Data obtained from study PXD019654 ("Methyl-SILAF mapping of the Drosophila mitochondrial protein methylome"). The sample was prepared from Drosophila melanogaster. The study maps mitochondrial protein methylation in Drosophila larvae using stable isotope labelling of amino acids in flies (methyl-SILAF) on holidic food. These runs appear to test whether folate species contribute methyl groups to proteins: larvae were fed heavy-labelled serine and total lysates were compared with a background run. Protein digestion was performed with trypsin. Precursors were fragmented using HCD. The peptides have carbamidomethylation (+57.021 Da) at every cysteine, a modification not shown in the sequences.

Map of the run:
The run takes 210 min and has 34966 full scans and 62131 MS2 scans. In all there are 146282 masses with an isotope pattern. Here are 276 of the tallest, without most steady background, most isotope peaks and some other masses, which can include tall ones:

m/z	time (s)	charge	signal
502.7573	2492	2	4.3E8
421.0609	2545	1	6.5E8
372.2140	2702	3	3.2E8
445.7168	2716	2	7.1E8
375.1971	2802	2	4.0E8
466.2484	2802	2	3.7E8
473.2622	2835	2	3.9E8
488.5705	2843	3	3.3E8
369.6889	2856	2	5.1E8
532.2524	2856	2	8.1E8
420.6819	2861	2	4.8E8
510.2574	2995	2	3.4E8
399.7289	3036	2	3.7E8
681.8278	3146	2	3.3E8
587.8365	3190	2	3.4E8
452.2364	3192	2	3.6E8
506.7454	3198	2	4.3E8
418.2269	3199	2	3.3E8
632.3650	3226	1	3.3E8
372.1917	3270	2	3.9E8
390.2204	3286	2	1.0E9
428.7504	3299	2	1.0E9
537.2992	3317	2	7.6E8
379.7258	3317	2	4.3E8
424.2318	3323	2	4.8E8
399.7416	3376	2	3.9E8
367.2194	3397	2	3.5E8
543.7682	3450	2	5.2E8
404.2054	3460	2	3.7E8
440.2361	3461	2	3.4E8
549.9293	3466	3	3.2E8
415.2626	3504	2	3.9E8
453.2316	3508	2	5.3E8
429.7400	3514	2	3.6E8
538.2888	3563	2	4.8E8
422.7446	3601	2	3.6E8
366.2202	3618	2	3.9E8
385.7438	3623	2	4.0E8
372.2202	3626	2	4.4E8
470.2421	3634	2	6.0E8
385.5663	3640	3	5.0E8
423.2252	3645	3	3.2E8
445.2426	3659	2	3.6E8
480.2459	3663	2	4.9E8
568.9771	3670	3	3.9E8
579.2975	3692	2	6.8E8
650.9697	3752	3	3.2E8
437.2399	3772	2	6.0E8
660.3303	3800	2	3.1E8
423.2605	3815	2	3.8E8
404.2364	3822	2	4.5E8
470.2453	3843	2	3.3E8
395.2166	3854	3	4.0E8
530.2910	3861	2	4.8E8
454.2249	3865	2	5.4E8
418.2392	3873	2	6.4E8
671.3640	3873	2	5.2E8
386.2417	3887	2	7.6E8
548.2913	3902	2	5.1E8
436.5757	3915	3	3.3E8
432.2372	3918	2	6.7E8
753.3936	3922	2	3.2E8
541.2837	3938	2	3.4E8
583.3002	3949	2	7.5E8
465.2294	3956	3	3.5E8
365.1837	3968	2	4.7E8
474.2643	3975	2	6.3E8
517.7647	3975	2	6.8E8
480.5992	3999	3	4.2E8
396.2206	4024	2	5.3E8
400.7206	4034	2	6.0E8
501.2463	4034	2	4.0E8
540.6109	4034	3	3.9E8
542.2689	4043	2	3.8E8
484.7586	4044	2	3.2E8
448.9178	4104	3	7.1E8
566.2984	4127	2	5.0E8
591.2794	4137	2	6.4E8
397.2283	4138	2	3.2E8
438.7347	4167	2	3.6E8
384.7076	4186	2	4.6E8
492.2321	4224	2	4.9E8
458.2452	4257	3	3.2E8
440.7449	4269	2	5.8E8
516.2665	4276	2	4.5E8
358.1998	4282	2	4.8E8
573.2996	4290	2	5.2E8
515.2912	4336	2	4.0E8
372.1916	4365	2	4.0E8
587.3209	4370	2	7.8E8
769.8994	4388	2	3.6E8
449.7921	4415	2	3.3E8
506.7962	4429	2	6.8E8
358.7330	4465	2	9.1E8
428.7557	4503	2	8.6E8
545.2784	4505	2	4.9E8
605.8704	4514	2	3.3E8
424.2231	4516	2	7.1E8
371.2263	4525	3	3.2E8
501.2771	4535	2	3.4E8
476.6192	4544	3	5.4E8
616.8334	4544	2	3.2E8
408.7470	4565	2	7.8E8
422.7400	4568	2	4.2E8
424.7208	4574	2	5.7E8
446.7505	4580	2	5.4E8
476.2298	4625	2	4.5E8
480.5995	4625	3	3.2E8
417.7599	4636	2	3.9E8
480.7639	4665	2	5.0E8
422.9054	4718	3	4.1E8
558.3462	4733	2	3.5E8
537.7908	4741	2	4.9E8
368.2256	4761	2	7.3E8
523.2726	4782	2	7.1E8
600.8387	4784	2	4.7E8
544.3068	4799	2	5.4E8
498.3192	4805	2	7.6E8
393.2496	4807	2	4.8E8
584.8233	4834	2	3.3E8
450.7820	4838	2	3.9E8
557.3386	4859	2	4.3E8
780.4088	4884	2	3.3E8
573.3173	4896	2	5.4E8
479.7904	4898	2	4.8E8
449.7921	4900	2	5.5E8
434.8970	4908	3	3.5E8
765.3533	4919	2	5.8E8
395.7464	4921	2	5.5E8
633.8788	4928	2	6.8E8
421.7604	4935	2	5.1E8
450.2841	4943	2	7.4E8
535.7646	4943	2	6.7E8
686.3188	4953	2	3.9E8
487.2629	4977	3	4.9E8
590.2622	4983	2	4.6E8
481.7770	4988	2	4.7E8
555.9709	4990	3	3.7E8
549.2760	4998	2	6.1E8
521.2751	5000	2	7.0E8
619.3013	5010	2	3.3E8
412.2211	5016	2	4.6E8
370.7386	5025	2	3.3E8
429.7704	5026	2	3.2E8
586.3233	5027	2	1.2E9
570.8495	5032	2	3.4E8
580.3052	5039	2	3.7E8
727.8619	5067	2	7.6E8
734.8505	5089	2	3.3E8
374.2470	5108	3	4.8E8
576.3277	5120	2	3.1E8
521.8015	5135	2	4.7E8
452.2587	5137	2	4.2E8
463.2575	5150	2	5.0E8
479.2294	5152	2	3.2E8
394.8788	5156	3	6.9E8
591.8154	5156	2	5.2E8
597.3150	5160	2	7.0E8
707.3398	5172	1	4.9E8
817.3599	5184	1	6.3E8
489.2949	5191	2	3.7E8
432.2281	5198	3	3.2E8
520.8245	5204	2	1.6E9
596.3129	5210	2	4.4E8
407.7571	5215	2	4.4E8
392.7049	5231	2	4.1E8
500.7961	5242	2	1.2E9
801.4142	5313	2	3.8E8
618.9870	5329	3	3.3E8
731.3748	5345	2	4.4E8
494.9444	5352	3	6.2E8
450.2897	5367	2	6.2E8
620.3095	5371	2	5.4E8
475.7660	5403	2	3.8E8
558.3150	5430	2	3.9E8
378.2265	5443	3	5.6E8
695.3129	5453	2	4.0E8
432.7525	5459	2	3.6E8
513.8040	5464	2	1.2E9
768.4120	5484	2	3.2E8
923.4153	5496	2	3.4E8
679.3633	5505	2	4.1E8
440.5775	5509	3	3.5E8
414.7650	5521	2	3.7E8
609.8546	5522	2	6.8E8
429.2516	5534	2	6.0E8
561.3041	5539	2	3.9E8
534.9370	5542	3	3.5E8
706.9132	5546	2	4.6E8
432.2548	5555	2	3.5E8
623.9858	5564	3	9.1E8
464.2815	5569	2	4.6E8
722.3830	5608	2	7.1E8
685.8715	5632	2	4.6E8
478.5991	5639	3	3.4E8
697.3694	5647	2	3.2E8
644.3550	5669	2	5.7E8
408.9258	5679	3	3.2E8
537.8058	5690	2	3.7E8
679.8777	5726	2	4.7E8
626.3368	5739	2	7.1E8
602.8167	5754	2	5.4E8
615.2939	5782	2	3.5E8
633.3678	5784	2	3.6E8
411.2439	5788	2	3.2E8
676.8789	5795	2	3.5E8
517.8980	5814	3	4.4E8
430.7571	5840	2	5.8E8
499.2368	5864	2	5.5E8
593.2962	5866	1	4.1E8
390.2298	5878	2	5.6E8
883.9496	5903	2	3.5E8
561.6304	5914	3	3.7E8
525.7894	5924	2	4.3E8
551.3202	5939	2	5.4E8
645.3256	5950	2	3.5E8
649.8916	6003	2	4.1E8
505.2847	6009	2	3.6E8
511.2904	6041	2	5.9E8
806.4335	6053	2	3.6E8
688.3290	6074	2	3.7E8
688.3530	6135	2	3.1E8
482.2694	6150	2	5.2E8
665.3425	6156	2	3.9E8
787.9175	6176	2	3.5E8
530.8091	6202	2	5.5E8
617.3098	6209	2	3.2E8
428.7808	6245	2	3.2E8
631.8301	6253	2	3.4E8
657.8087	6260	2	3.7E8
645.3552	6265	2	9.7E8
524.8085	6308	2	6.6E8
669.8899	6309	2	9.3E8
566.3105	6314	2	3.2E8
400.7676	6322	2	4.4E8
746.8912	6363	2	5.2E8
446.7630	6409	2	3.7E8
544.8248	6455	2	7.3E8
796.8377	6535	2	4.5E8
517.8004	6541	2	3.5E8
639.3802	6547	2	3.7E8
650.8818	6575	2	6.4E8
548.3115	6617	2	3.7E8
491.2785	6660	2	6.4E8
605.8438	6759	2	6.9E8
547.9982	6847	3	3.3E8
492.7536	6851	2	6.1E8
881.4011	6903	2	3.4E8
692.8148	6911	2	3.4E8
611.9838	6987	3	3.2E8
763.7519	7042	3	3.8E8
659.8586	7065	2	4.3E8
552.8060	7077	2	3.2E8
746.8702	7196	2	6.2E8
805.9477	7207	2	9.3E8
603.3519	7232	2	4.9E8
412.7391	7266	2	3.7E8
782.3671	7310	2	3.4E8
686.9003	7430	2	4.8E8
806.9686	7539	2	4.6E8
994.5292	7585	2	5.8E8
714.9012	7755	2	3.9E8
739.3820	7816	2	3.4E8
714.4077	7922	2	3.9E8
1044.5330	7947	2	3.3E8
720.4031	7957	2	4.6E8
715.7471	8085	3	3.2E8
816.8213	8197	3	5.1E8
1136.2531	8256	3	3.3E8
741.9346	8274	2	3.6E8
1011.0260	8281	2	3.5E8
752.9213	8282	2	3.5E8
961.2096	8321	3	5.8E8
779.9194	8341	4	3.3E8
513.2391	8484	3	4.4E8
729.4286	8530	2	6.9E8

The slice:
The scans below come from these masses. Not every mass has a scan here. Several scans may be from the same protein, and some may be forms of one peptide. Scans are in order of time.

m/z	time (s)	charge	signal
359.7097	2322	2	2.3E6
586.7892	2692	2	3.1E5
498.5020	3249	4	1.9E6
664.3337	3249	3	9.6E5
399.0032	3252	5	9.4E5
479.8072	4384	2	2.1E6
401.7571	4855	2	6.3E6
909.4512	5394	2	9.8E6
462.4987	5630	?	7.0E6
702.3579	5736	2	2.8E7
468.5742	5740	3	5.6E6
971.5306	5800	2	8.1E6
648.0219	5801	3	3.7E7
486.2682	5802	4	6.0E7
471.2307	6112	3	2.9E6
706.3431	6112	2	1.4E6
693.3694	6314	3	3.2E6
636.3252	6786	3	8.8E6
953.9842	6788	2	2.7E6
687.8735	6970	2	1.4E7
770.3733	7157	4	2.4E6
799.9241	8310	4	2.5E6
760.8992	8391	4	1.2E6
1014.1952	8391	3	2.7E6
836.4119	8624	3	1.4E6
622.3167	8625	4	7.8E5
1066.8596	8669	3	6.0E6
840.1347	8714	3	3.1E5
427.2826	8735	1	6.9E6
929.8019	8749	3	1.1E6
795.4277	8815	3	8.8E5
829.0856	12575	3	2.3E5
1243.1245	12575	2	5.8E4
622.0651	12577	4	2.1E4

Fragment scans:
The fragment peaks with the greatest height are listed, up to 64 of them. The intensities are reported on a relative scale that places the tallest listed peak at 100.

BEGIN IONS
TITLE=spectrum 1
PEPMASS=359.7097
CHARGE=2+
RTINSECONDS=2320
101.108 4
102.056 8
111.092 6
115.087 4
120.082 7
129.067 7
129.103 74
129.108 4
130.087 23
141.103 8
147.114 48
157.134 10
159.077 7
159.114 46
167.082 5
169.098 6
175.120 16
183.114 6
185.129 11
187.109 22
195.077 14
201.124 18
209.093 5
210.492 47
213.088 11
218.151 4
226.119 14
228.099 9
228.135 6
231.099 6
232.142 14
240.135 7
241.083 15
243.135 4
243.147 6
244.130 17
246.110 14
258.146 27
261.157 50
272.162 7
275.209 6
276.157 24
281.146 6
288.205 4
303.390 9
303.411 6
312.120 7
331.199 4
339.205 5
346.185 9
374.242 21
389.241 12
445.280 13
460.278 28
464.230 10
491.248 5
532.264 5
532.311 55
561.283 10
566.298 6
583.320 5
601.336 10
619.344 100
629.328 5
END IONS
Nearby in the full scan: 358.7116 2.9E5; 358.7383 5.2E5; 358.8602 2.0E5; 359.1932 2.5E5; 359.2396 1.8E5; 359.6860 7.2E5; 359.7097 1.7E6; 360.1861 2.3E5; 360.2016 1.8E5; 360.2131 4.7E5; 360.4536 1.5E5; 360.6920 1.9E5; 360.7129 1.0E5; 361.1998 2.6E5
Proposed peptides:
1. VSSALNK - very strong
Protein: RE40518p (TwdlM, Q9VBE2)
Fragment matches: imm(K) (101.108), y1-H2O (129.103), y1-NH3 (130.087), y1 (147.114), internal-AL-CO (157.134), internal-SA (159.077), a2 (159.114), b2-H2O (169.098), internal-AL (185.129), b2 (187.109), internal-SSA-H2O (228.099), internal-LN (228.135), y2-H2O (243.147), y2-NH3 (244.130), internal-SSA (246.110), y5-NH3++ (258.146), y2 (261.157), internal-SAL (272.162), y3 (374.242), y4 (445.280), y5 (532.311), y6-H2O (601.336), y6 (619.344)

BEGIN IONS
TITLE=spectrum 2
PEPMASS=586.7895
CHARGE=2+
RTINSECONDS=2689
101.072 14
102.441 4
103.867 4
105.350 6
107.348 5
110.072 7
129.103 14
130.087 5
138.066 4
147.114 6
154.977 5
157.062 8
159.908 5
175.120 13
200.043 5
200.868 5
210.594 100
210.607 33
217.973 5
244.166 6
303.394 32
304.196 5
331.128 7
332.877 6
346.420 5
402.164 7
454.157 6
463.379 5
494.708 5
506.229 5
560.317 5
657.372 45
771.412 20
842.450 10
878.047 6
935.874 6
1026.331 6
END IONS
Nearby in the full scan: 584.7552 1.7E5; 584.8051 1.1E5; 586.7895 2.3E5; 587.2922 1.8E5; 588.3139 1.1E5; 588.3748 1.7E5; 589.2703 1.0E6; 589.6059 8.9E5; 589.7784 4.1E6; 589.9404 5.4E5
Proposed peptides:
1. SDQANPTQGVR - very strong
Protein: Beta-glucuronidase (CG15117, Q6NL66)
Fragment matches: imm(Q) (101.072), y1 (175.120), b3 (331.128), b4 (402.164), y5 (560.317), y6 (657.372), y7 (771.412), y8 (842.450)

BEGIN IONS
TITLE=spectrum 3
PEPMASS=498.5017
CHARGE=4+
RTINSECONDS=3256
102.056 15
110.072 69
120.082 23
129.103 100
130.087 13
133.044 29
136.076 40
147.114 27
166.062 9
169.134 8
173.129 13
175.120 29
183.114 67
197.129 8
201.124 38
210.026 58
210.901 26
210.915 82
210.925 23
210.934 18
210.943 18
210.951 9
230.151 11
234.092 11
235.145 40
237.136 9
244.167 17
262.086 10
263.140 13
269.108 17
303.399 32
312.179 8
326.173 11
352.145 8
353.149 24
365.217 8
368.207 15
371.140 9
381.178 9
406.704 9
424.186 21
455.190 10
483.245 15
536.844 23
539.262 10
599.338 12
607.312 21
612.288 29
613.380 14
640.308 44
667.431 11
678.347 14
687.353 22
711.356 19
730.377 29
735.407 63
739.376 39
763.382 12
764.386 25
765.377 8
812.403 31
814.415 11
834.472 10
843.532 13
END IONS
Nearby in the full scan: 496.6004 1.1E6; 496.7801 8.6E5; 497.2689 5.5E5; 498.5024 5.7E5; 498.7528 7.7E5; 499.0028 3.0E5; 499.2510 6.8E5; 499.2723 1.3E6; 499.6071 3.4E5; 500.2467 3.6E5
Proposed peptides:
1. EVCTKPVEVHTVEGNHR - very strong
Protein: Fatty acid synthase (FASN1, B7Z001)
Fragment matches: a1 (102.056), imm(H) (110.072), imm(C(cam)) (133.044), y1 (175.120), a2 (201.124), y2 (312.179), internal-PVE (326.173), b3-H2O (371.140), y7++ (406.704), y4 (483.245), y5 (612.288), y12-H2O++ (678.347), y12++ (687.353), y6 (711.356), y7 (812.403), b7 (814.415)

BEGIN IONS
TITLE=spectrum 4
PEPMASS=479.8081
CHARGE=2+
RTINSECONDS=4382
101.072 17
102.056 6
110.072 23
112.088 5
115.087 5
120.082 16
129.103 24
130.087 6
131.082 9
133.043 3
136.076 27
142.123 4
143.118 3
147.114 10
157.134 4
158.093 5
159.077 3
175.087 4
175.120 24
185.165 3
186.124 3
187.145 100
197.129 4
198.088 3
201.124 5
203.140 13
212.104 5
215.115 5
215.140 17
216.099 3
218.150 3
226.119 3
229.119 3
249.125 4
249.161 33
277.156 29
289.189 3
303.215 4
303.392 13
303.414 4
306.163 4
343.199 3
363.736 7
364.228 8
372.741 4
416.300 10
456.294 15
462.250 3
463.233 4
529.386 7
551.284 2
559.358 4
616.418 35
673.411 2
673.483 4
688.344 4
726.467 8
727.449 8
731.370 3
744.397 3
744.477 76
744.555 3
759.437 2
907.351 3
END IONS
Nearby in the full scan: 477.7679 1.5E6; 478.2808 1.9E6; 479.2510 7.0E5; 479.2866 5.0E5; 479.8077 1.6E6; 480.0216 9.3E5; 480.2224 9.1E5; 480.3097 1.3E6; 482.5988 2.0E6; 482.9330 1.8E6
Proposed peptides:
1. TIQSILKR - very strong
Protein: Fatty acid synthase (FASN1, B7Z001)
Fragment matches: imm(Q) (101.072), imm(R-NH3) (112.088), y1-NH3 (158.093), y1 (175.120), a2 (187.145), b2-H2O (197.129), internal-QS-H2O (198.088), internal-SI (201.124), b2 (215.140), internal-QS (216.099), y2 (303.215), b3 (343.199), y6-H2O++ (363.736), y6-NH3++ (364.228), y6++ (372.741), y3 (416.300), y4 (529.386), y5 (616.418), y6-H2O (726.467), y6-NH3 (727.449), y6 (744.477)

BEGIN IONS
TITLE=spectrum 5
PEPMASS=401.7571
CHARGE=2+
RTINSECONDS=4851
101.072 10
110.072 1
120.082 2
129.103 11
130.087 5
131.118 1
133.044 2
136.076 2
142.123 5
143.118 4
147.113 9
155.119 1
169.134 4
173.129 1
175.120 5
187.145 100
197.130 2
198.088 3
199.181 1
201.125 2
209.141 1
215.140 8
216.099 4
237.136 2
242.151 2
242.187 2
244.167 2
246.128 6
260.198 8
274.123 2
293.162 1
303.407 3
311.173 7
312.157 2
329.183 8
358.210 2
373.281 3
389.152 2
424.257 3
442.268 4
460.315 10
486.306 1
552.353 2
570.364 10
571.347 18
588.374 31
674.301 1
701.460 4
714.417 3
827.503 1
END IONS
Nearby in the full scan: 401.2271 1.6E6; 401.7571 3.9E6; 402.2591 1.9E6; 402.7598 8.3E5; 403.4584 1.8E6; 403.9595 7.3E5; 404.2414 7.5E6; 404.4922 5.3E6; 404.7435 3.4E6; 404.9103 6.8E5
Compared with scan 4, this peptide measures about 156.10 Da lighter. The peaks in common include scan 4's b2. Moved by the same mass: that scan's y2 to 147.113 (y1 here), y3 to 260.198 (y2 here), y4 to 373.281 (y3 here), y5 to 460.315 (y4 here), y6 to 588.374 (y5 here).
Proposed peptides:
1. TIQSILK - very strong
Protein: Fatty acid synthase (FASN1, B7Z001)
Fragment matches: imm(Q) (101.072), y1-H2O (129.103), y1-NH3 (130.087), y1 (147.113), internal-SI-CO (173.129), a2 (187.145), b2-H2O (197.130), internal-QS-H2O (198.088), internal-SI (201.125), b2 (215.140), internal-QS (216.099), internal-IQ (242.151), y2-H2O (242.187), y2 (260.198), internal-IQS-H2O (311.173), internal-IQS (329.183), y3 (373.281), internal-IQSI (442.268), y4 (460.315), y5-H2O (570.364), y5-NH3 (571.347), y5 (588.374), y6 (701.460)
Further peaks fit a co-eluting peptide: TLCLDLKNPK (3+), giving y2 (244.167), y3 (358.210), y4 (486.306), y6 (714.417), y7 (827.503)

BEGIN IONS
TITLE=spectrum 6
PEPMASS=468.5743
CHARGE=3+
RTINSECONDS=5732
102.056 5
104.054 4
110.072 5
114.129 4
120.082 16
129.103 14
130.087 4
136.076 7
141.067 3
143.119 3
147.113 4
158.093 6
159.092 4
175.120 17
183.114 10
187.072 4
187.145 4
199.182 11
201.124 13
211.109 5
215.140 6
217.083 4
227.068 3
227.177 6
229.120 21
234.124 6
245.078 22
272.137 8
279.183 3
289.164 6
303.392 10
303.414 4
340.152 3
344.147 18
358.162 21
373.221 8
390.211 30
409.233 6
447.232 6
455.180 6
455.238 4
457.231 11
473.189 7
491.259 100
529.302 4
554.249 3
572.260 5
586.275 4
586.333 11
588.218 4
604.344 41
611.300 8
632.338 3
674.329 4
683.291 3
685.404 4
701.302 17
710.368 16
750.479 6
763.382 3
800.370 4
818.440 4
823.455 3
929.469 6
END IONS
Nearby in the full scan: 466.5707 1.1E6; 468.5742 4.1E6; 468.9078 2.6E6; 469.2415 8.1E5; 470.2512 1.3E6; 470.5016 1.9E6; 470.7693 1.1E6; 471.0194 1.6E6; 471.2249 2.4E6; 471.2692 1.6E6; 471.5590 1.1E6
Proposed peptides:
1. LDEVEDVLTTNR - very strong
Protein: Complex I-49kD (ND-49, Q9V4E0)
Fragment matches: imm(E) (102.056), y1-NH3 (158.093), y1 (175.120), internal-LT-CO (187.145), a2 (201.124), b2-H2O (211.109), internal-LT (215.140), internal-DE-CO (217.083), internal-DE-H2O (227.068), b2 (229.120), internal-DE (245.078), y2-NH3 (272.137), y2 (289.164), b3-H2O (340.152), internal-DEV (344.147), b3 (358.162), y3 (390.211), b4 (457.231), internal-DEVE (473.189), y4 (491.259), b5 (586.275), y5-H2O (586.333), y5 (604.344), b6-H2O (683.291), y6-H2O (685.404), b6 (701.302), b7 (800.370), y7 (818.440), y8-H2O (929.469)

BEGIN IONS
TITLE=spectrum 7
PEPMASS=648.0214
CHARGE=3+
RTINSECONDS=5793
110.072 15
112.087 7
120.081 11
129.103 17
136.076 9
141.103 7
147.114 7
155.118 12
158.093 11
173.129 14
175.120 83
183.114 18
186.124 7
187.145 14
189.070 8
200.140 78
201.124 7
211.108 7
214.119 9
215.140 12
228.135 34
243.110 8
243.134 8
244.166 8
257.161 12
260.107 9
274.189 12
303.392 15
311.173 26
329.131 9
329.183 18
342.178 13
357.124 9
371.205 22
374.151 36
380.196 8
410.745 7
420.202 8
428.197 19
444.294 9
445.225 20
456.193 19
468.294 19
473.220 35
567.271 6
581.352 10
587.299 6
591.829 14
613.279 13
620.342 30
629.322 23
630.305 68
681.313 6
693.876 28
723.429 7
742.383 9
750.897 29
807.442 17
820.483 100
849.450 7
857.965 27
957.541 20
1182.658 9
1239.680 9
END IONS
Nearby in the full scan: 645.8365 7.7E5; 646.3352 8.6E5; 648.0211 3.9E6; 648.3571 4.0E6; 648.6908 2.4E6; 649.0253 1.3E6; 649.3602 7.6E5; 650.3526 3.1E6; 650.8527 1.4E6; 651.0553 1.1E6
Proposed peptides:
1. NLTLNFGPQHPAAHGVLR - very strong
Protein: Complex I-49kD (ND-49, Q9V4E0)
Fragment matches: imm(H) (110.072), imm(R-NH3) (112.087), imm(F) (120.081), y1-NH3 (158.093), y1 (175.120), internal-LT-CO (187.145), a2 (200.140), b2-NH3 (211.108), internal-LT (215.140), b2 (228.135), b3-H2O (311.173), b3 (329.183), y8++ (410.745), internal-GPQH (420.202), y4 (444.294), y5 (581.352), y11++ (591.829), y12++ (620.342), y13++ (693.876), y7 (723.429), y14++ (750.897), y15++ (807.442), y8 (820.483), y16-NH3++ (849.450), y16++ (857.965), y9 (957.541), y11 (1182.658), y12 (1239.680)

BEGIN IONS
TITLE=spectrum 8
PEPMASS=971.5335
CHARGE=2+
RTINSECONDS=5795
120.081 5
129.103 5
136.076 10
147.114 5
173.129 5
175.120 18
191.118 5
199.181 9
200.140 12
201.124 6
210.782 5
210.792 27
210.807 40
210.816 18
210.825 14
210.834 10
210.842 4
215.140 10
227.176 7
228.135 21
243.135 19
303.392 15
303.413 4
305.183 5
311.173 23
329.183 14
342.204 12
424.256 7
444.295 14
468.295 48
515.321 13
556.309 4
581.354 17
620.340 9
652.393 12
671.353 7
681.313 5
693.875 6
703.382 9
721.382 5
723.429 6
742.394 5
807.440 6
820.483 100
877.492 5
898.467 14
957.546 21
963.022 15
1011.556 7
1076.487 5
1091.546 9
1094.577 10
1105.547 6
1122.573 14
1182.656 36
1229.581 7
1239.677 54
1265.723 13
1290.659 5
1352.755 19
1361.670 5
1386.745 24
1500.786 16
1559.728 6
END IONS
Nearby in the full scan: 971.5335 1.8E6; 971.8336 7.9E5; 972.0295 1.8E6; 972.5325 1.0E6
Same neutral mass as scan 7, in a different charge state and at about the same time. The peaks in common include scan 7's y7, y8, y9, y11, y12, y12++, y13++ and y15++.
Proposed peptides:
1. NLTLNFGPQHPAAHGVLR - very strong
Protein: Complex I-49kD (ND-49, Q9V4E0)
Fragment matches: imm(F) (120.081), y1 (175.120), a2 (200.140), internal-LT (215.140), b2 (228.135), b3-H2O (311.173), b3 (329.183), b4-H2O (424.256), y4 (444.295), b5 (556.309), y5 (581.354), y12++ (620.340), y6 (652.393), y13++ (693.875), b6 (703.382), y7 (723.429), b7-H2O (742.394), y15++ (807.440), y8 (820.483), y9 (957.546), precursor-NH3++ (963.022), a10 (1094.577), b10-NH3 (1105.547), b10 (1122.573), y11 (1182.656), y12 (1239.677), b12 (1290.659), y13 (1386.745), y14 (1500.786)

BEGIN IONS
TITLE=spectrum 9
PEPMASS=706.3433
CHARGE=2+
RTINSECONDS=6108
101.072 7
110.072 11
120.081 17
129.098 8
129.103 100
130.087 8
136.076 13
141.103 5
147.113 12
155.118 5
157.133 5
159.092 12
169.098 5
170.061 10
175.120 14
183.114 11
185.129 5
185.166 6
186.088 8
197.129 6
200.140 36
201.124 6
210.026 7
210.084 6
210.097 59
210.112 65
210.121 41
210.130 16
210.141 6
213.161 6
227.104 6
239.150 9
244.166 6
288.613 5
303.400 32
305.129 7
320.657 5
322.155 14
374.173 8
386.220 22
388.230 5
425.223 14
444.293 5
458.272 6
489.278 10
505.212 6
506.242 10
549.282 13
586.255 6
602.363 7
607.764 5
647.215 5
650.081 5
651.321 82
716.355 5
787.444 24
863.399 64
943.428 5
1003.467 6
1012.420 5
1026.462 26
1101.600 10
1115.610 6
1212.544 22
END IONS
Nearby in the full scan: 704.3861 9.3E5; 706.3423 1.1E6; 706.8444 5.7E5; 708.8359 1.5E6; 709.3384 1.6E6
Proposed peptides:
1. AKWYPDPEFMK - very strong
Protein: Complex I-49kD (ND-49, Q9V4E0)
Fragment matches: imm(F) (120.081), y1-H2O (129.103), y1-NH3 (130.087), imm(Y) (136.076), y1 (147.113), imm(W) (159.092), b2-NH3 (183.114), b2 (200.140), internal-PEF (374.173), b3 (386.220), y3 (425.223), internal-PEFM (505.212), b4 (549.282), internal-PDPEF (586.255), y5 (651.321), y7 (863.399), y8 (1026.462), y9 (1212.544)

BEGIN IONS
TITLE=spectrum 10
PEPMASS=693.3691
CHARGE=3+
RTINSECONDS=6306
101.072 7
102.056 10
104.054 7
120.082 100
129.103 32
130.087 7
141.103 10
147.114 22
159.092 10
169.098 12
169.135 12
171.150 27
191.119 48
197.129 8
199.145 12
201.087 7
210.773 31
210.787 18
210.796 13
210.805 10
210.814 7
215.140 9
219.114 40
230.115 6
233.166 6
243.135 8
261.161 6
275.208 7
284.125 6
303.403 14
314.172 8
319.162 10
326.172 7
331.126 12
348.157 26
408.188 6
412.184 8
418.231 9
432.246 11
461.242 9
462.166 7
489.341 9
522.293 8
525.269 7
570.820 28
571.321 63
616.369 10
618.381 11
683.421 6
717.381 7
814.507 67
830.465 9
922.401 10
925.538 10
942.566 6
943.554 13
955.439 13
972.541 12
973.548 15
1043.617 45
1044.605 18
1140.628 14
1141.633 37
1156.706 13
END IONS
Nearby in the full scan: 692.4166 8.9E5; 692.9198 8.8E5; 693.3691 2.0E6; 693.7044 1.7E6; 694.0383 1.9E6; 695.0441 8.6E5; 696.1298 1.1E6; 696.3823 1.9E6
Proposed peptides:
1. FAELMSNEITQPVETIKK - very strong
Protein: Fatty acid synthase (FASN1, B7Z001)
Fragment matches: imm(Q) (101.072), imm(E) (102.056), imm(M) (104.054), imm(F) (120.082), y1-H2O (129.103), y1-NH3 (130.087), y1 (147.114), internal-PV-CO (169.135), a2 (191.119), internal-PV (197.129), internal-AE (201.087), internal-IT (215.140), b2 (219.114), internal-TQ (230.115), internal-EL (243.135), y2 (275.208), internal-AEL (314.172), internal-PVE (326.172), internal-SNE (331.126), b3 (348.157), b4 (461.242), internal-MSNE (462.166), y4 (489.341), y5 (618.381), y7 (814.507), b8 (922.401), y8-NH3 (925.538), y8 (942.566), y9 (1043.617), y10 (1156.706)

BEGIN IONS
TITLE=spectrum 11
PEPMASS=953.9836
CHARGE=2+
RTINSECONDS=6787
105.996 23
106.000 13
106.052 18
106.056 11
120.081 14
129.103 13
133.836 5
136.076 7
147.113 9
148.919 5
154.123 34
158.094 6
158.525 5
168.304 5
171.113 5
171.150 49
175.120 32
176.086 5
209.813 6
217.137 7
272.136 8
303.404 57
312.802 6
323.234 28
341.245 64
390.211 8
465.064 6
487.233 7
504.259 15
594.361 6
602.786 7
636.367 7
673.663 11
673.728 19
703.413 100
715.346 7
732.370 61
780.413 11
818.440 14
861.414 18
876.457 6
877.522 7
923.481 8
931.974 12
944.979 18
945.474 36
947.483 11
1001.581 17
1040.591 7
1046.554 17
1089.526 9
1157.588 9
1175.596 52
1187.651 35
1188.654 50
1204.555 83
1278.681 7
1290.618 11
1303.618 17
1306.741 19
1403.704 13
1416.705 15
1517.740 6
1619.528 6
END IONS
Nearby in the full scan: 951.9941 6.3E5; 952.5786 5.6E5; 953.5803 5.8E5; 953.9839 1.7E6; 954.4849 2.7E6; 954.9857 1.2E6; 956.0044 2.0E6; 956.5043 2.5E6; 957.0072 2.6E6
Against scan 6, this peptide measures about 503.25 Da heavier. Recurring here: scan 6's y1, y3 and y7. Shifted by that mass: scan 6's b2 to 732.370 (b6 here), b3 to 861.414 (b7 here), b5 to 1089.526 (b9 here), b6 to 1204.555 (b10 here), b7 to 1303.618 (b11 here).
Proposed peptides:
1. FAERLDEVEDVLTTNR - very strong
Protein: Complex I-49kD (ND-49, Q9V4E0)
Fragment matches: imm(F) (120.081), y1-NH3 (158.094), y1 (175.120), y2-NH3 (272.136), y3 (390.211), b4-NH3 (487.233), b4 (504.259), b10++ (602.786), y6 (703.413), b6-NH3 (715.346), b6 (732.370), y13++ (780.413), y7 (818.440), b7 (861.414), precursor-H2O++ (944.979), precursor-NH3++ (945.474), y8 (947.483), y9 (1046.554), b9 (1089.526), y10-H2O (1157.588), y10 (1175.596), b10 (1204.555), y11 (1290.618), b11 (1303.618), y12 (1403.704), b12 (1416.705)

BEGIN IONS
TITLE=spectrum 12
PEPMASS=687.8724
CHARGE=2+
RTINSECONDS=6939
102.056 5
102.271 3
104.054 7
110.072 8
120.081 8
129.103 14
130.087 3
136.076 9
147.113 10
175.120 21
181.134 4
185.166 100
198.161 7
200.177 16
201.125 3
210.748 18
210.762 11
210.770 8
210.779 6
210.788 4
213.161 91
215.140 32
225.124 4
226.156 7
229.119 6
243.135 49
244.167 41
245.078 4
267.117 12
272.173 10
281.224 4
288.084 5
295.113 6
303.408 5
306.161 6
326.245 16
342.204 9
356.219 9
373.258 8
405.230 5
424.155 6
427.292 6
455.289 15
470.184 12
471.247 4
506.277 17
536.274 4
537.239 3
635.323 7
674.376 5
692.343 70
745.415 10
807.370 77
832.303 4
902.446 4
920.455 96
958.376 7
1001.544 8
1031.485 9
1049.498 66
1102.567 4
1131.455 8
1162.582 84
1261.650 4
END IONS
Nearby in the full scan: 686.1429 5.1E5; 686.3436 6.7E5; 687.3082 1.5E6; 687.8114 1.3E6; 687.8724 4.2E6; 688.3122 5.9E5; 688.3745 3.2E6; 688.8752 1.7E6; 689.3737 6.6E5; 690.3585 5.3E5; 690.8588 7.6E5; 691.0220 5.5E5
Proposed peptides:
1. LVLELDGETVMR - very strong
Protein: Complex I-49kD (ND-49, Q9V4E0)
Fragment matches: imm(E) (102.056), imm(M) (104.054), y1 (175.120), a2 (185.166), internal-TV (201.125), b2 (213.161), internal-LE-CO (215.140), internal-LE-H2O (225.124), internal-LD (229.119), internal-LE (243.135), y2 (306.161), b3 (326.245), internal-VLE (342.204), internal-LEL (356.219), y3 (405.230), a4 (427.292), b4 (455.289), internal-LELD (471.247), y4 (506.277), y5 (635.323), y6 (692.343), y7 (807.370), y8-H2O (902.446), y8 (920.455), y9-H2O (1031.485), y9 (1049.498), y10 (1162.582), y11 (1261.650)

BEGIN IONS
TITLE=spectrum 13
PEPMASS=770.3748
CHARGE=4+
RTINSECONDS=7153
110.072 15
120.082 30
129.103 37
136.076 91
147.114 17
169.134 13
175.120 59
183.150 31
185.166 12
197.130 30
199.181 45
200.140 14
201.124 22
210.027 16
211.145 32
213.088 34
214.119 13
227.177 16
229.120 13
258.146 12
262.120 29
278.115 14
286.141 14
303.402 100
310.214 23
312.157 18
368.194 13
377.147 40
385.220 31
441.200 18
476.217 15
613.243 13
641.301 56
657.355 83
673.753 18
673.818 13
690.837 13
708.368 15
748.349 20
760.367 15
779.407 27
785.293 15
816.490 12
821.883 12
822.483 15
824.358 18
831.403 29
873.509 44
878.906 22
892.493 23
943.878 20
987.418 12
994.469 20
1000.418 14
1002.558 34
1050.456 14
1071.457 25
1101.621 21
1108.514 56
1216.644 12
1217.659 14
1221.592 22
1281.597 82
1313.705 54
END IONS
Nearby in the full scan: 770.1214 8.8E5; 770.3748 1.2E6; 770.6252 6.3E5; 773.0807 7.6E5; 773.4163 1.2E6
Proposed peptides:
1. KQQPYDAYNLVNFDVPIGTKGDCYDR with an M+2 precursor - very strong
Protein: Complex I-49kD (ND-49, Q9V4E0)
Fragment matches: imm(F) (120.082), imm(Y) (136.076), y1 (175.120), internal-VPI (310.214), internal-DVP (312.157), b3-NH3 (368.194), internal-NFD (377.147), b3 (385.220), internal-VNFD (476.217), y4 (613.243), y11++ (641.301), y23++++ (673.818), y12++ (690.837), y13++ (748.349), b6 (760.367), y6 (785.293), y14++ (821.883), b7 (831.403), y15++ (878.906), b8 (994.469), y9 (1071.457), b9 (1108.514), b10 (1221.592), y11 (1281.597)

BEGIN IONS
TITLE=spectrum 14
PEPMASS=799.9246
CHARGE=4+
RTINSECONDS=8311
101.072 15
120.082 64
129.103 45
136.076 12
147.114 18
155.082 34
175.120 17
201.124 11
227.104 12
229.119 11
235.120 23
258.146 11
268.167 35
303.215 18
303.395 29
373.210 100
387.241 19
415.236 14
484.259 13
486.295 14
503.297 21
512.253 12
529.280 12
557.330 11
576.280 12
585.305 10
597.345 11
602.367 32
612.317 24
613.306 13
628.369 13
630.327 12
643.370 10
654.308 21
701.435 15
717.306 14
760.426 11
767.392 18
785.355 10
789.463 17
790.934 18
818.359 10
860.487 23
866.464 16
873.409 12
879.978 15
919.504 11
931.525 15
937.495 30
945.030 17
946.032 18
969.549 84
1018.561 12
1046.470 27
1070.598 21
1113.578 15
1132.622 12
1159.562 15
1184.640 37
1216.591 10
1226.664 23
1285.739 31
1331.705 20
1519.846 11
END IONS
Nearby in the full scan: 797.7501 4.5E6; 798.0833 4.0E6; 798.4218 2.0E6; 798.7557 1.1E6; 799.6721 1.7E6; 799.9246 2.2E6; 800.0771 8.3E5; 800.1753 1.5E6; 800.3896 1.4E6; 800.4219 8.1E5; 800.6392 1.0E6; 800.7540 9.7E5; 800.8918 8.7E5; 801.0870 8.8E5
Proposed peptides:
1. MPSCLQTIDLFLQQPHPVVASMVVAEKR with an M+2 precursor - very strong
Protein: Fatty acid synthase (FASN1, B7Z001)
Fragment matches: imm(Q) (101.072), imm(F) (120.082), y1 (175.120), internal-VAS (258.146), y2 (303.215), y3-NH3 (415.236), y4 (503.297), internal-PVVASM (585.305), y5 (602.367), y12++ (643.370), y6 (701.435), b6 (717.306), y14++ (760.426), b7 (818.359), y16-NH3++ (879.978), y8 (919.504), y17++ (945.030), y18++ (1018.561), b9 (1046.470), y20++ (1132.622), b10 (1159.562), y12 (1285.739), y14 (1519.846)

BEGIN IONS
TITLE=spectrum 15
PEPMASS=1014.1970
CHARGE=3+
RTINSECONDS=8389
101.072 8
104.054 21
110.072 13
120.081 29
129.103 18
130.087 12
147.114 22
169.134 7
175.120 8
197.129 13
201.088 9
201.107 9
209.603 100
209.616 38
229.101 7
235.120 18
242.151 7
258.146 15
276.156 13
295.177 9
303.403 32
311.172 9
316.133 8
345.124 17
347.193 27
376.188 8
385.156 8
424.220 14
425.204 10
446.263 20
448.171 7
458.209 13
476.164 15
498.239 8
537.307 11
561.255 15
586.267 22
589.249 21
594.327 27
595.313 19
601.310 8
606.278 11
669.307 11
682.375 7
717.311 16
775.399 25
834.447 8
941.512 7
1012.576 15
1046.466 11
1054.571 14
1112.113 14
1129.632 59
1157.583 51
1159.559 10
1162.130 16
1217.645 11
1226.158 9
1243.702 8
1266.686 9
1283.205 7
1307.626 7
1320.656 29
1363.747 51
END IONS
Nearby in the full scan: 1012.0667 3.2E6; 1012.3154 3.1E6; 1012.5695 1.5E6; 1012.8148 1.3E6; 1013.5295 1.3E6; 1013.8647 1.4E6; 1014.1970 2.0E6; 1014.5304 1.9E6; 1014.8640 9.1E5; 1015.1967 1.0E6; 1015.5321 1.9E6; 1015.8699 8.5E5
Proposed peptides:
1. MPSCLQTIDLFLQQPHPVVASMVVAEK with an M+2 precursor - strong
2. MPSCLQTIDLFLQ(+0.98)QPHPVVASMVVAEK with an M+1 precursor - very weak
Deamidation and a 13C precursor both add about 1 Da.
Protein: Fatty acid synthase (FASN1, B7Z001)
Fragment matches, assuming the first: imm(Q) (101.072), imm(M) (104.054), imm(H) (110.072), imm(F) (120.081), y1-H2O (129.103), y1-NH3 (130.087), y1 (147.114), a2 (201.107), b2 (229.101), y2-H2O (258.146), y2 (276.156), b3 (316.133), internal-PSC (345.124), y3 (347.193), internal-DLF (376.188), y4 (446.263), a4 (448.171), internal-PSCL (458.209), b4 (476.164), a5 (561.255), internal-PSCLQ (586.267), b5 (589.249), y13++ (682.375), b6 (717.311), y8 (834.447), b9 (1046.466), y19++ (1054.571), y11 (1129.632), b10 (1159.559), y12 (1266.686), y13 (1363.747)

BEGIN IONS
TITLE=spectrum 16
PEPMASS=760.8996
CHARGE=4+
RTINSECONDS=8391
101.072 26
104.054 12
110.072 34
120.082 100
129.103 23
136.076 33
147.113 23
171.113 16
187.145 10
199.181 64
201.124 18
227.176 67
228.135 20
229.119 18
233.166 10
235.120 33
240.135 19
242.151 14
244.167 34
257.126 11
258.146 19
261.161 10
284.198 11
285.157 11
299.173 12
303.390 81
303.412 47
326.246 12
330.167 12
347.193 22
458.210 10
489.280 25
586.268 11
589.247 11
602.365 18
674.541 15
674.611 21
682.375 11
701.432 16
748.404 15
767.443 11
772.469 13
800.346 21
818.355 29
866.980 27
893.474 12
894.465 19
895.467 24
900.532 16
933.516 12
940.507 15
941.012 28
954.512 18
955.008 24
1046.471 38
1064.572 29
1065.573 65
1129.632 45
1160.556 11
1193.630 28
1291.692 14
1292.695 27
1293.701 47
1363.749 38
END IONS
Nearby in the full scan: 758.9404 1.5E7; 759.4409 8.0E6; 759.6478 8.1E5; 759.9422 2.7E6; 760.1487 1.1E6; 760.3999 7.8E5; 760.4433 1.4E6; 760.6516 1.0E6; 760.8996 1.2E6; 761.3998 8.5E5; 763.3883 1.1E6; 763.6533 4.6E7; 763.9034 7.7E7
Proposed peptides:
1. MPSCLQTIDLFLQQPHPVVASMVVAEK with an M+2 precursor - strong
Protein: Fatty acid synthase (FASN1, B7Z001)
Fragment matches: imm(Q) (101.072), imm(M) (104.054), imm(H) (110.072), imm(F) (120.082), y1-H2O (129.103), y1 (147.113), y2-H2O (258.146), y3-NH3 (330.167), y3 (347.193), internal-PSCL (458.210), internal-PSCLQ (586.268), b5 (589.247), y13++ (682.375), b7-H2O (800.346), b7 (818.355), y16++ (866.980), y9 (933.516), y17++ (940.507), y17++ M+1 (941.012), b9 (1046.471), y11 (1129.632), y13 (1363.749)

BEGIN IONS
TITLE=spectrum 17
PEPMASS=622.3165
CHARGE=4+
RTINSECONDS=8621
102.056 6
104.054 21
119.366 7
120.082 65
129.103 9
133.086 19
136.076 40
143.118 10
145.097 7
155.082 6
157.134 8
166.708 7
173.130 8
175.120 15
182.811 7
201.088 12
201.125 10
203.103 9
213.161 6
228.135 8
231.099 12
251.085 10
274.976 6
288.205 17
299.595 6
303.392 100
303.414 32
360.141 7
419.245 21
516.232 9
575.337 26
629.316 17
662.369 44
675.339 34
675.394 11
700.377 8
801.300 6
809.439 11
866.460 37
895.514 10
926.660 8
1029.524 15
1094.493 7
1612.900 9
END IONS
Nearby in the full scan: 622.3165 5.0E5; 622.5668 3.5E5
Proposed peptides:
1. TEDIGIVTAEEALNYGFSGVMLR with an M+1 precursor - very strong
Protein: Complex I-49kD (ND-49, Q9V4E0)
Fragment matches: imm(E) (102.056), imm(M) (104.054), imm(F) (120.082), imm(Y) (136.076), internal-VT-CO (173.130), y1 (175.120), internal-AE (201.088), internal-VT (201.125), a2 (203.103), internal-IV (213.161), internal-LN (228.135), b2 (231.099), y2 (288.205), y3 (419.245), b5 (516.232), y5 (575.337), b6 (629.316), y6 (662.369), y7 (809.439), y8 (866.460), b10 (1029.524)

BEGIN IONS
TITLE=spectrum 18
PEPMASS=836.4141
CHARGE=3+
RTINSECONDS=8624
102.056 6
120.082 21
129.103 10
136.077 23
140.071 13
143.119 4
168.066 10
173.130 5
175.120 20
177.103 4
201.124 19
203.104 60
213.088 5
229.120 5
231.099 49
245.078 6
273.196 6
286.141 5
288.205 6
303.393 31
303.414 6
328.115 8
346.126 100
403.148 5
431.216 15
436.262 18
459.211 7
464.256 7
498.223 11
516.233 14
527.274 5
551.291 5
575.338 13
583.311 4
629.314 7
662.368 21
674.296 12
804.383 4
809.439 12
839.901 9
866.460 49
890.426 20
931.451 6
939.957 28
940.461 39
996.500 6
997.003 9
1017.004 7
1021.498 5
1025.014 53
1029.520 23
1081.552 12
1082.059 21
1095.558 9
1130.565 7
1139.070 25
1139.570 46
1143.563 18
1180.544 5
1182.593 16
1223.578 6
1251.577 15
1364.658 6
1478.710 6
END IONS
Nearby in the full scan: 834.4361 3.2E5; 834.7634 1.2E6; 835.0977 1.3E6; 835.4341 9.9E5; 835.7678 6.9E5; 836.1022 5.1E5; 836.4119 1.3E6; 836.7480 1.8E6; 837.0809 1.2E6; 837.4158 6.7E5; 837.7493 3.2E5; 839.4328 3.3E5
Proposed peptides:
1. TEDIGIVTAEEALNYGFSGVMLR, carrying a sodium ion in place of a proton (+21.982 Da) at an undetermined site - strong
Protein: Complex I-49kD (ND-49, Q9V4E0)
Fragment matches: imm(E) (102.056), imm(F) (120.082), imm(Y) (136.077), internal-VT-CO (173.130), y1 (175.120), internal-VT (201.124), a2 (203.104), b2-H2O (213.088), internal-DI (229.120), b2 (231.099), internal-ED (245.078), internal-DIG (286.141), y2 (288.205), b3-H2O (328.115), b3 (346.126), a4 (431.216), b4 (459.211), b5-H2O (498.223), b5 (516.233), y5 (575.338), b6 (629.314), y6 (662.368), y14++ (804.383), y7 (809.439), y15++ (839.901), y8 (866.460), y16++ (890.426), y17-NH3++ (931.451), y17++ (939.957), y17++ M+1 (940.461), y18++ (996.500), y18++ M+1 (997.003), y19++ (1025.014), b10 (1029.520), y20++ (1081.552), y20++ M+1 (1082.059), y21-NH3++ (1130.565), y21++ (1139.070), y21++ M+1 (1139.570), y10 (1143.563), b11 (1180.544), a12 (1223.578), b12 (1251.577), b13 (1364.658), b14 (1478.710)

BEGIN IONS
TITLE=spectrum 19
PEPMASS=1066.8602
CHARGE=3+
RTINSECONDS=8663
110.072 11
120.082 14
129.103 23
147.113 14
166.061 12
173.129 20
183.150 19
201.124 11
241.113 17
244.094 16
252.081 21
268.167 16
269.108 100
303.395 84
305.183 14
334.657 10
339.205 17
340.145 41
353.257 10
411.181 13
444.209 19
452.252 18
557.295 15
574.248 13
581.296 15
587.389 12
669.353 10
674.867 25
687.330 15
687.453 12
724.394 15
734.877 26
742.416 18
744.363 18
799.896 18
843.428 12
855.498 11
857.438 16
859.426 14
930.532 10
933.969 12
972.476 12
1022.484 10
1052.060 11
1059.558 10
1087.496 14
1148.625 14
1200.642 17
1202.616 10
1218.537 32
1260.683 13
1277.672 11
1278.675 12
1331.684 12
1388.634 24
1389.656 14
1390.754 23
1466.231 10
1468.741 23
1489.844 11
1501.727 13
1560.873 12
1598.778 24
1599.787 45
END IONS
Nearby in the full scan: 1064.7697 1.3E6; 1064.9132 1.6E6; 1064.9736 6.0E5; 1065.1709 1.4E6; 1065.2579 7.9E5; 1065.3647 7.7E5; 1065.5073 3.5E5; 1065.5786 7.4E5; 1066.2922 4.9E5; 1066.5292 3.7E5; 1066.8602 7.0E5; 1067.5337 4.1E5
Proposed peptides:
1. MHAAYIRPGGVSLDMPLGLMDDIYEFASK with an M+1 precursor - very strong
Protein: Complex I-49kD (ND-49, Q9V4E0)
Fragment matches: imm(H) (110.072), imm(F) (120.082), y1-H2O (129.103), y1 (147.113), internal-SL-CO (173.129), internal-SL (201.124), a2 (241.113), internal-PLG (268.167), b2 (269.108), y3 (305.183), b3 (340.145), b4 (411.181), y4 (452.252), b5 (574.248), y5 (581.296), b6 (687.330), b14++ (734.877), y6 (744.363), y14++ (799.896), b7 (843.428), y7 (857.438), b18++ (933.969), y8 (972.476), y9 (1087.496), y10 (1218.537), y12 (1388.634), b14 (1468.741), y13 (1501.727), y14 (1598.778), b15 (1599.787)

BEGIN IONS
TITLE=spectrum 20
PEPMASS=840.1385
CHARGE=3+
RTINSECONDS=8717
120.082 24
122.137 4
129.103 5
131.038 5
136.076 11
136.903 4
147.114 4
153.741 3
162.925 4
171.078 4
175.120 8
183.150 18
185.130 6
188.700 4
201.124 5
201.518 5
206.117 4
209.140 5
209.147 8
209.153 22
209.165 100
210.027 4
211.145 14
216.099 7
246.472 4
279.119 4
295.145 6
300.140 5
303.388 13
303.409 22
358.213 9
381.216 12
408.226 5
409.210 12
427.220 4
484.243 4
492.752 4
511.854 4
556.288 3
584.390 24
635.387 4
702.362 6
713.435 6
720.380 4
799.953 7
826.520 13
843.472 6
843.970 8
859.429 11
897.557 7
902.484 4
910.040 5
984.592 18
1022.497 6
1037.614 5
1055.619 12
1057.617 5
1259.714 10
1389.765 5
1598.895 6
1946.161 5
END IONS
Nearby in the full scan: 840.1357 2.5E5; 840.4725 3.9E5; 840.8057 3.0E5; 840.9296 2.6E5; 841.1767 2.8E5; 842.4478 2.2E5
Proposed peptides:
1. QSPIFFISPIEGFASALEPLAKR - strong
Protein: Fatty acid synthase (FASN1, B7Z001)
Fragment matches: imm(F) (120.082), y1 (175.120), b2 (216.099), b3-H2O (295.145), internal-PIF (358.213), b4-H2O (408.226), b4-NH3 (409.210), internal-SPIE (427.220), b5-NH3 (556.288), y5 (584.390), b6-H2O (702.362), y6 (713.435), b6 (720.380), y15++ (799.953), y7 (826.520), y16++ (843.472), y16++ M+1 (843.970), y8 (897.557), b8-H2O (902.484), y9 (984.592), y10-H2O (1037.614), y10 (1055.619), y12 (1259.714), y15 (1598.895)

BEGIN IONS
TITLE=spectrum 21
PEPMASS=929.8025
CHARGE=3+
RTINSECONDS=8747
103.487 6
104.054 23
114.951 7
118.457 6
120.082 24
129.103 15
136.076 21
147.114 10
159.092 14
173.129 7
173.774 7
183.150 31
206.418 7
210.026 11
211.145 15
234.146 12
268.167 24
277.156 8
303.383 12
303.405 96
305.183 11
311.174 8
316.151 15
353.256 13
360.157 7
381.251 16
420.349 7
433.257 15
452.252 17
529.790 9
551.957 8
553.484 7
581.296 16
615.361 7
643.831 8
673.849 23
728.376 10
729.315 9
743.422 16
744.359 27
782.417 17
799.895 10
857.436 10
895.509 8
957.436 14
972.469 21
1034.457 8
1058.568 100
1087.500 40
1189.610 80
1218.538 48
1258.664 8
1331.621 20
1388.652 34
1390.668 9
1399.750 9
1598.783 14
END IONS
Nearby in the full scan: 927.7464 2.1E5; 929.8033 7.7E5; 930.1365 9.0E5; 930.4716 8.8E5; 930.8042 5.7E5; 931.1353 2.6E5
Proposed peptides:
1. YIRPGGVSLDMPLGLMDDIYEFASK - very strong
Protein: Complex I-49kD (ND-49, Q9V4E0)
Fragment matches: imm(M) (104.054), imm(F) (120.082), y1-H2O (129.103), imm(Y) (136.076), y1 (147.114), internal-PL-CO (183.150), internal-PL (211.145), y2 (234.146), internal-PLG (268.167), b2 (277.156), y3 (305.183), internal-PGGV (311.174), internal-SLD (316.151), internal-PLGL (381.251), b3 (433.257), y4 (452.252), b10++ (529.790), y5 (581.296), b12++ (643.831), b7 (743.422), y6 (744.359), y14++ (799.895), y7 (857.436), y8 (972.469), b10 (1058.568), y9 (1087.500), b11 (1189.610), y10 (1218.538), y11 (1331.621), y12 (1388.652), b13 (1399.750), y14 (1598.783)

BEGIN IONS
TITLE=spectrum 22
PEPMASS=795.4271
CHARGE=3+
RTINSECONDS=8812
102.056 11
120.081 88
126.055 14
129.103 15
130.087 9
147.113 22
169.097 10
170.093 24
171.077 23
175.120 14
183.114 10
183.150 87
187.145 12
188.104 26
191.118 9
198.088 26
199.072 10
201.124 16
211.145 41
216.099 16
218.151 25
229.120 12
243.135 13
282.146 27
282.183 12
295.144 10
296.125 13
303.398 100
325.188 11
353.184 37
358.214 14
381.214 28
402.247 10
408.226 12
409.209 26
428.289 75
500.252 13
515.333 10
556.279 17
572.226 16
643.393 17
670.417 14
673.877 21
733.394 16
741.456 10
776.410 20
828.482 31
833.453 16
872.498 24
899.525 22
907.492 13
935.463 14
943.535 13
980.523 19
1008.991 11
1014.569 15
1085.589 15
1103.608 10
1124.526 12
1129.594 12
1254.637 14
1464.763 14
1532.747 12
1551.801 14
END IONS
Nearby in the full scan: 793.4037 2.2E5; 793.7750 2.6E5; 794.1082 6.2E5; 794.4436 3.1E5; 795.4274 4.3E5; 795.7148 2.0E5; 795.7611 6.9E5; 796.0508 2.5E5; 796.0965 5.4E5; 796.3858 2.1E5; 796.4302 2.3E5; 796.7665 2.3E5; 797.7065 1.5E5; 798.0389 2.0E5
Relative to scan 20, the neutral mass is about 134.13 Da lighter. The peaks in common include that scan's b2. Moved by the same mass, divided by the ion's charge: that scan's y15 to 1464.763 (y14 here), y16++ to 776.410 (y15++ here).
Proposed peptides:
1. QSPIFFISPIEGFASALEPLAK + a sodium ion in place of a proton (+21.982 Da) (site open) - strong
Protein: Fatty acid synthase (FASN1, B7Z001)
Fragment matches: imm(E) (102.056), imm(F) (120.081), y1-H2O (129.103), y1-NH3 (130.087), y1 (147.113), internal-PI-CO (183.150), a2 (188.104), b2-H2O (198.088), b2-NH3 (199.072), y2-NH3 (201.124), internal-PI (211.145), b2 (216.099), y2 (218.151), internal-LE (243.135), internal-PLA (282.183), b3-H2O (295.144), b3-NH3 (296.125), internal-PIF (358.214), b4-H2O (408.226), b4-NH3 (409.209), y4 (428.289), b5-NH3 (556.279), y6 (670.417), y7 (741.456), y15++ (776.410), y8 (828.482), b7 (833.453), y9 (899.525), y11-H2O (1085.589), y11 (1103.608), y12 (1254.637), y14 (1464.763), y15 (1551.801)

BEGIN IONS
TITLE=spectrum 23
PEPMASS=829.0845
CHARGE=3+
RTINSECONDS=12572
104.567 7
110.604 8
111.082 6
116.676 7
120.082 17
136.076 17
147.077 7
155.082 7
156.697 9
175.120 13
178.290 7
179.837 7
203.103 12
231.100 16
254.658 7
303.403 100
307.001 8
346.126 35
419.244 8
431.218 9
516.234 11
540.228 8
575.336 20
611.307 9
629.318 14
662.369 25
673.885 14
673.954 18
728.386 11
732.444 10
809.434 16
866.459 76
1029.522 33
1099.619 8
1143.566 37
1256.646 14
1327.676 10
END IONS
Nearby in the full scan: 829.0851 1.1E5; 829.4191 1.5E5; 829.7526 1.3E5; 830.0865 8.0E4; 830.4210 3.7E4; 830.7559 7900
Compared with scan 18, the neutral mass is about 21.99 Da lighter. Recurring here: that scan's b6, b10, y1, y5, y6, y7, y8 and y10.
Proposed peptides:
1. TEDIGIVTAEEALNYGFSGVMLR - very strong
Protein: Complex I-49kD (ND-49, Q9V4E0)
Fragment matches: imm(F) (120.082), imm(Y) (136.076), y1 (175.120), a2 (203.103), b2 (231.100), b3 (346.126), y3 (419.244), b5 (516.234), y5 (575.336), b6-H2O (611.307), b6 (629.318), y6 (662.369), b7 (728.386), y7 (809.434), y8 (866.459), b10 (1029.522), y10 (1143.566), y11 (1256.646), y12 (1327.676)

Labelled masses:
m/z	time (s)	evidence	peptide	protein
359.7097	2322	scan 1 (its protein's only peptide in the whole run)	VSSALNK	TwdlM (rests on one peptide)
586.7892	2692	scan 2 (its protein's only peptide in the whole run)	SDQANPTQGVR	Beta-glucuronidase (Q6NL66) (rests on one peptide)
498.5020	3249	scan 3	EVCTKPVEVHTVEGNHR	FASN1
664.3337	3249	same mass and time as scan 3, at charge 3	EVCTKPVEVHTVEGNHR	FASN1
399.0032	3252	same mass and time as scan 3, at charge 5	EVCTKPVEVHTVEGNHR	FASN1
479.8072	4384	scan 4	TIQSILKR	FASN1
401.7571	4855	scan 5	TIQSILK	FASN1
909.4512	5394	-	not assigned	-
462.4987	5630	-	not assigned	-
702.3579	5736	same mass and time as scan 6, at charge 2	LDEVEDVLTTNR	ND-49
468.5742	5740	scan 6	LDEVEDVLTTNR	ND-49
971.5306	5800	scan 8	NLTLNFGPQHPAAHGVLR	ND-49
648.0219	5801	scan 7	NLTLNFGPQHPAAHGVLR	ND-49
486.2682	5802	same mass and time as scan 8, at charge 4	NLTLNFGPQHPAAHGVLR	ND-49
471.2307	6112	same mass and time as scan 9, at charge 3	AKWYPDPEFMK	ND-49
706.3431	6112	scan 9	AKWYPDPEFMK	ND-49
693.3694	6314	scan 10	FAELMSNEITQPVETIKK	FASN1
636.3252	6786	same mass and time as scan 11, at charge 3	FAERLDEVEDVLTTNR	ND-49
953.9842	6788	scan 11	FAERLDEVEDVLTTNR	ND-49
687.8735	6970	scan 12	LVLELDGETVMR	ND-49
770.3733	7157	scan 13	KQQPYDAYNLVNFDVPIGTKGDCYDR with an M+2 precursor	ND-49
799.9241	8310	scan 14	MPSCLQTIDLFLQQPHPVVASMVVAEKR with an M+2 precursor	FASN1
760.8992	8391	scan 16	MPSCLQTIDLFLQQPHPVVASMVVAEK with an M+2 precursor	FASN1
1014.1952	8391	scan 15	MPSCLQTIDLFLQQPHPVVASMVVAEK with an M+2 precursor	FASN1
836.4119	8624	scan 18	TEDIGIVTAEEALNYGFSGVMLR, carrying a sodium ion in place of a proton (+21.982 Da) at an undetermined site	ND-49
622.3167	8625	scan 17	TEDIGIVTAEEALNYGFSGVMLR with an M+1 precursor	ND-49
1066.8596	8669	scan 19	MHAAYIRPGGVSLDMPLGLMDDIYEFASK with an M+1 precursor	ND-49
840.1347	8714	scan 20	QSPIFFISPIEGFASALEPLAKR	FASN1
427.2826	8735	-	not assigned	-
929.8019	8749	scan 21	YIRPGGVSLDMPLGLMDDIYEFASK	ND-49
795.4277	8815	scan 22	QSPIFFISPIEGFASALEPLAK plus a sodium ion in place of a proton (+21.982 Da), site not determined	FASN1
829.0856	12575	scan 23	TEDIGIVTAEEALNYGFSGVMLR	ND-49
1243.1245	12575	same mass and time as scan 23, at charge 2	TEDIGIVTAEEALNYGFSGVMLR	ND-49
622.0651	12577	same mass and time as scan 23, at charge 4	TEDIGIVTAEEALNYGFSGVMLR	ND-49

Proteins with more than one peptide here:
- Scans 3, 4, 5, 10, 14, 15, 16, 20 and 22: 8 peptides of Fatty acid synthase (FASN1, B7Z001). These scans cover residues 2117-2144, 2284-2306, 2441-2458, 2503-2519 and 2530-2537 of its 2540 residues.
- Scans 6, 7, 8, 9, 11, 12, 13, 17, 18, 19, 21 and 23: 9 peptides of Complex I-49kD (ND-49, Q9V4E0). These scans cover residues 40-50, 84-113, 227-271, 277-299 and 309-334 of its 468 residues.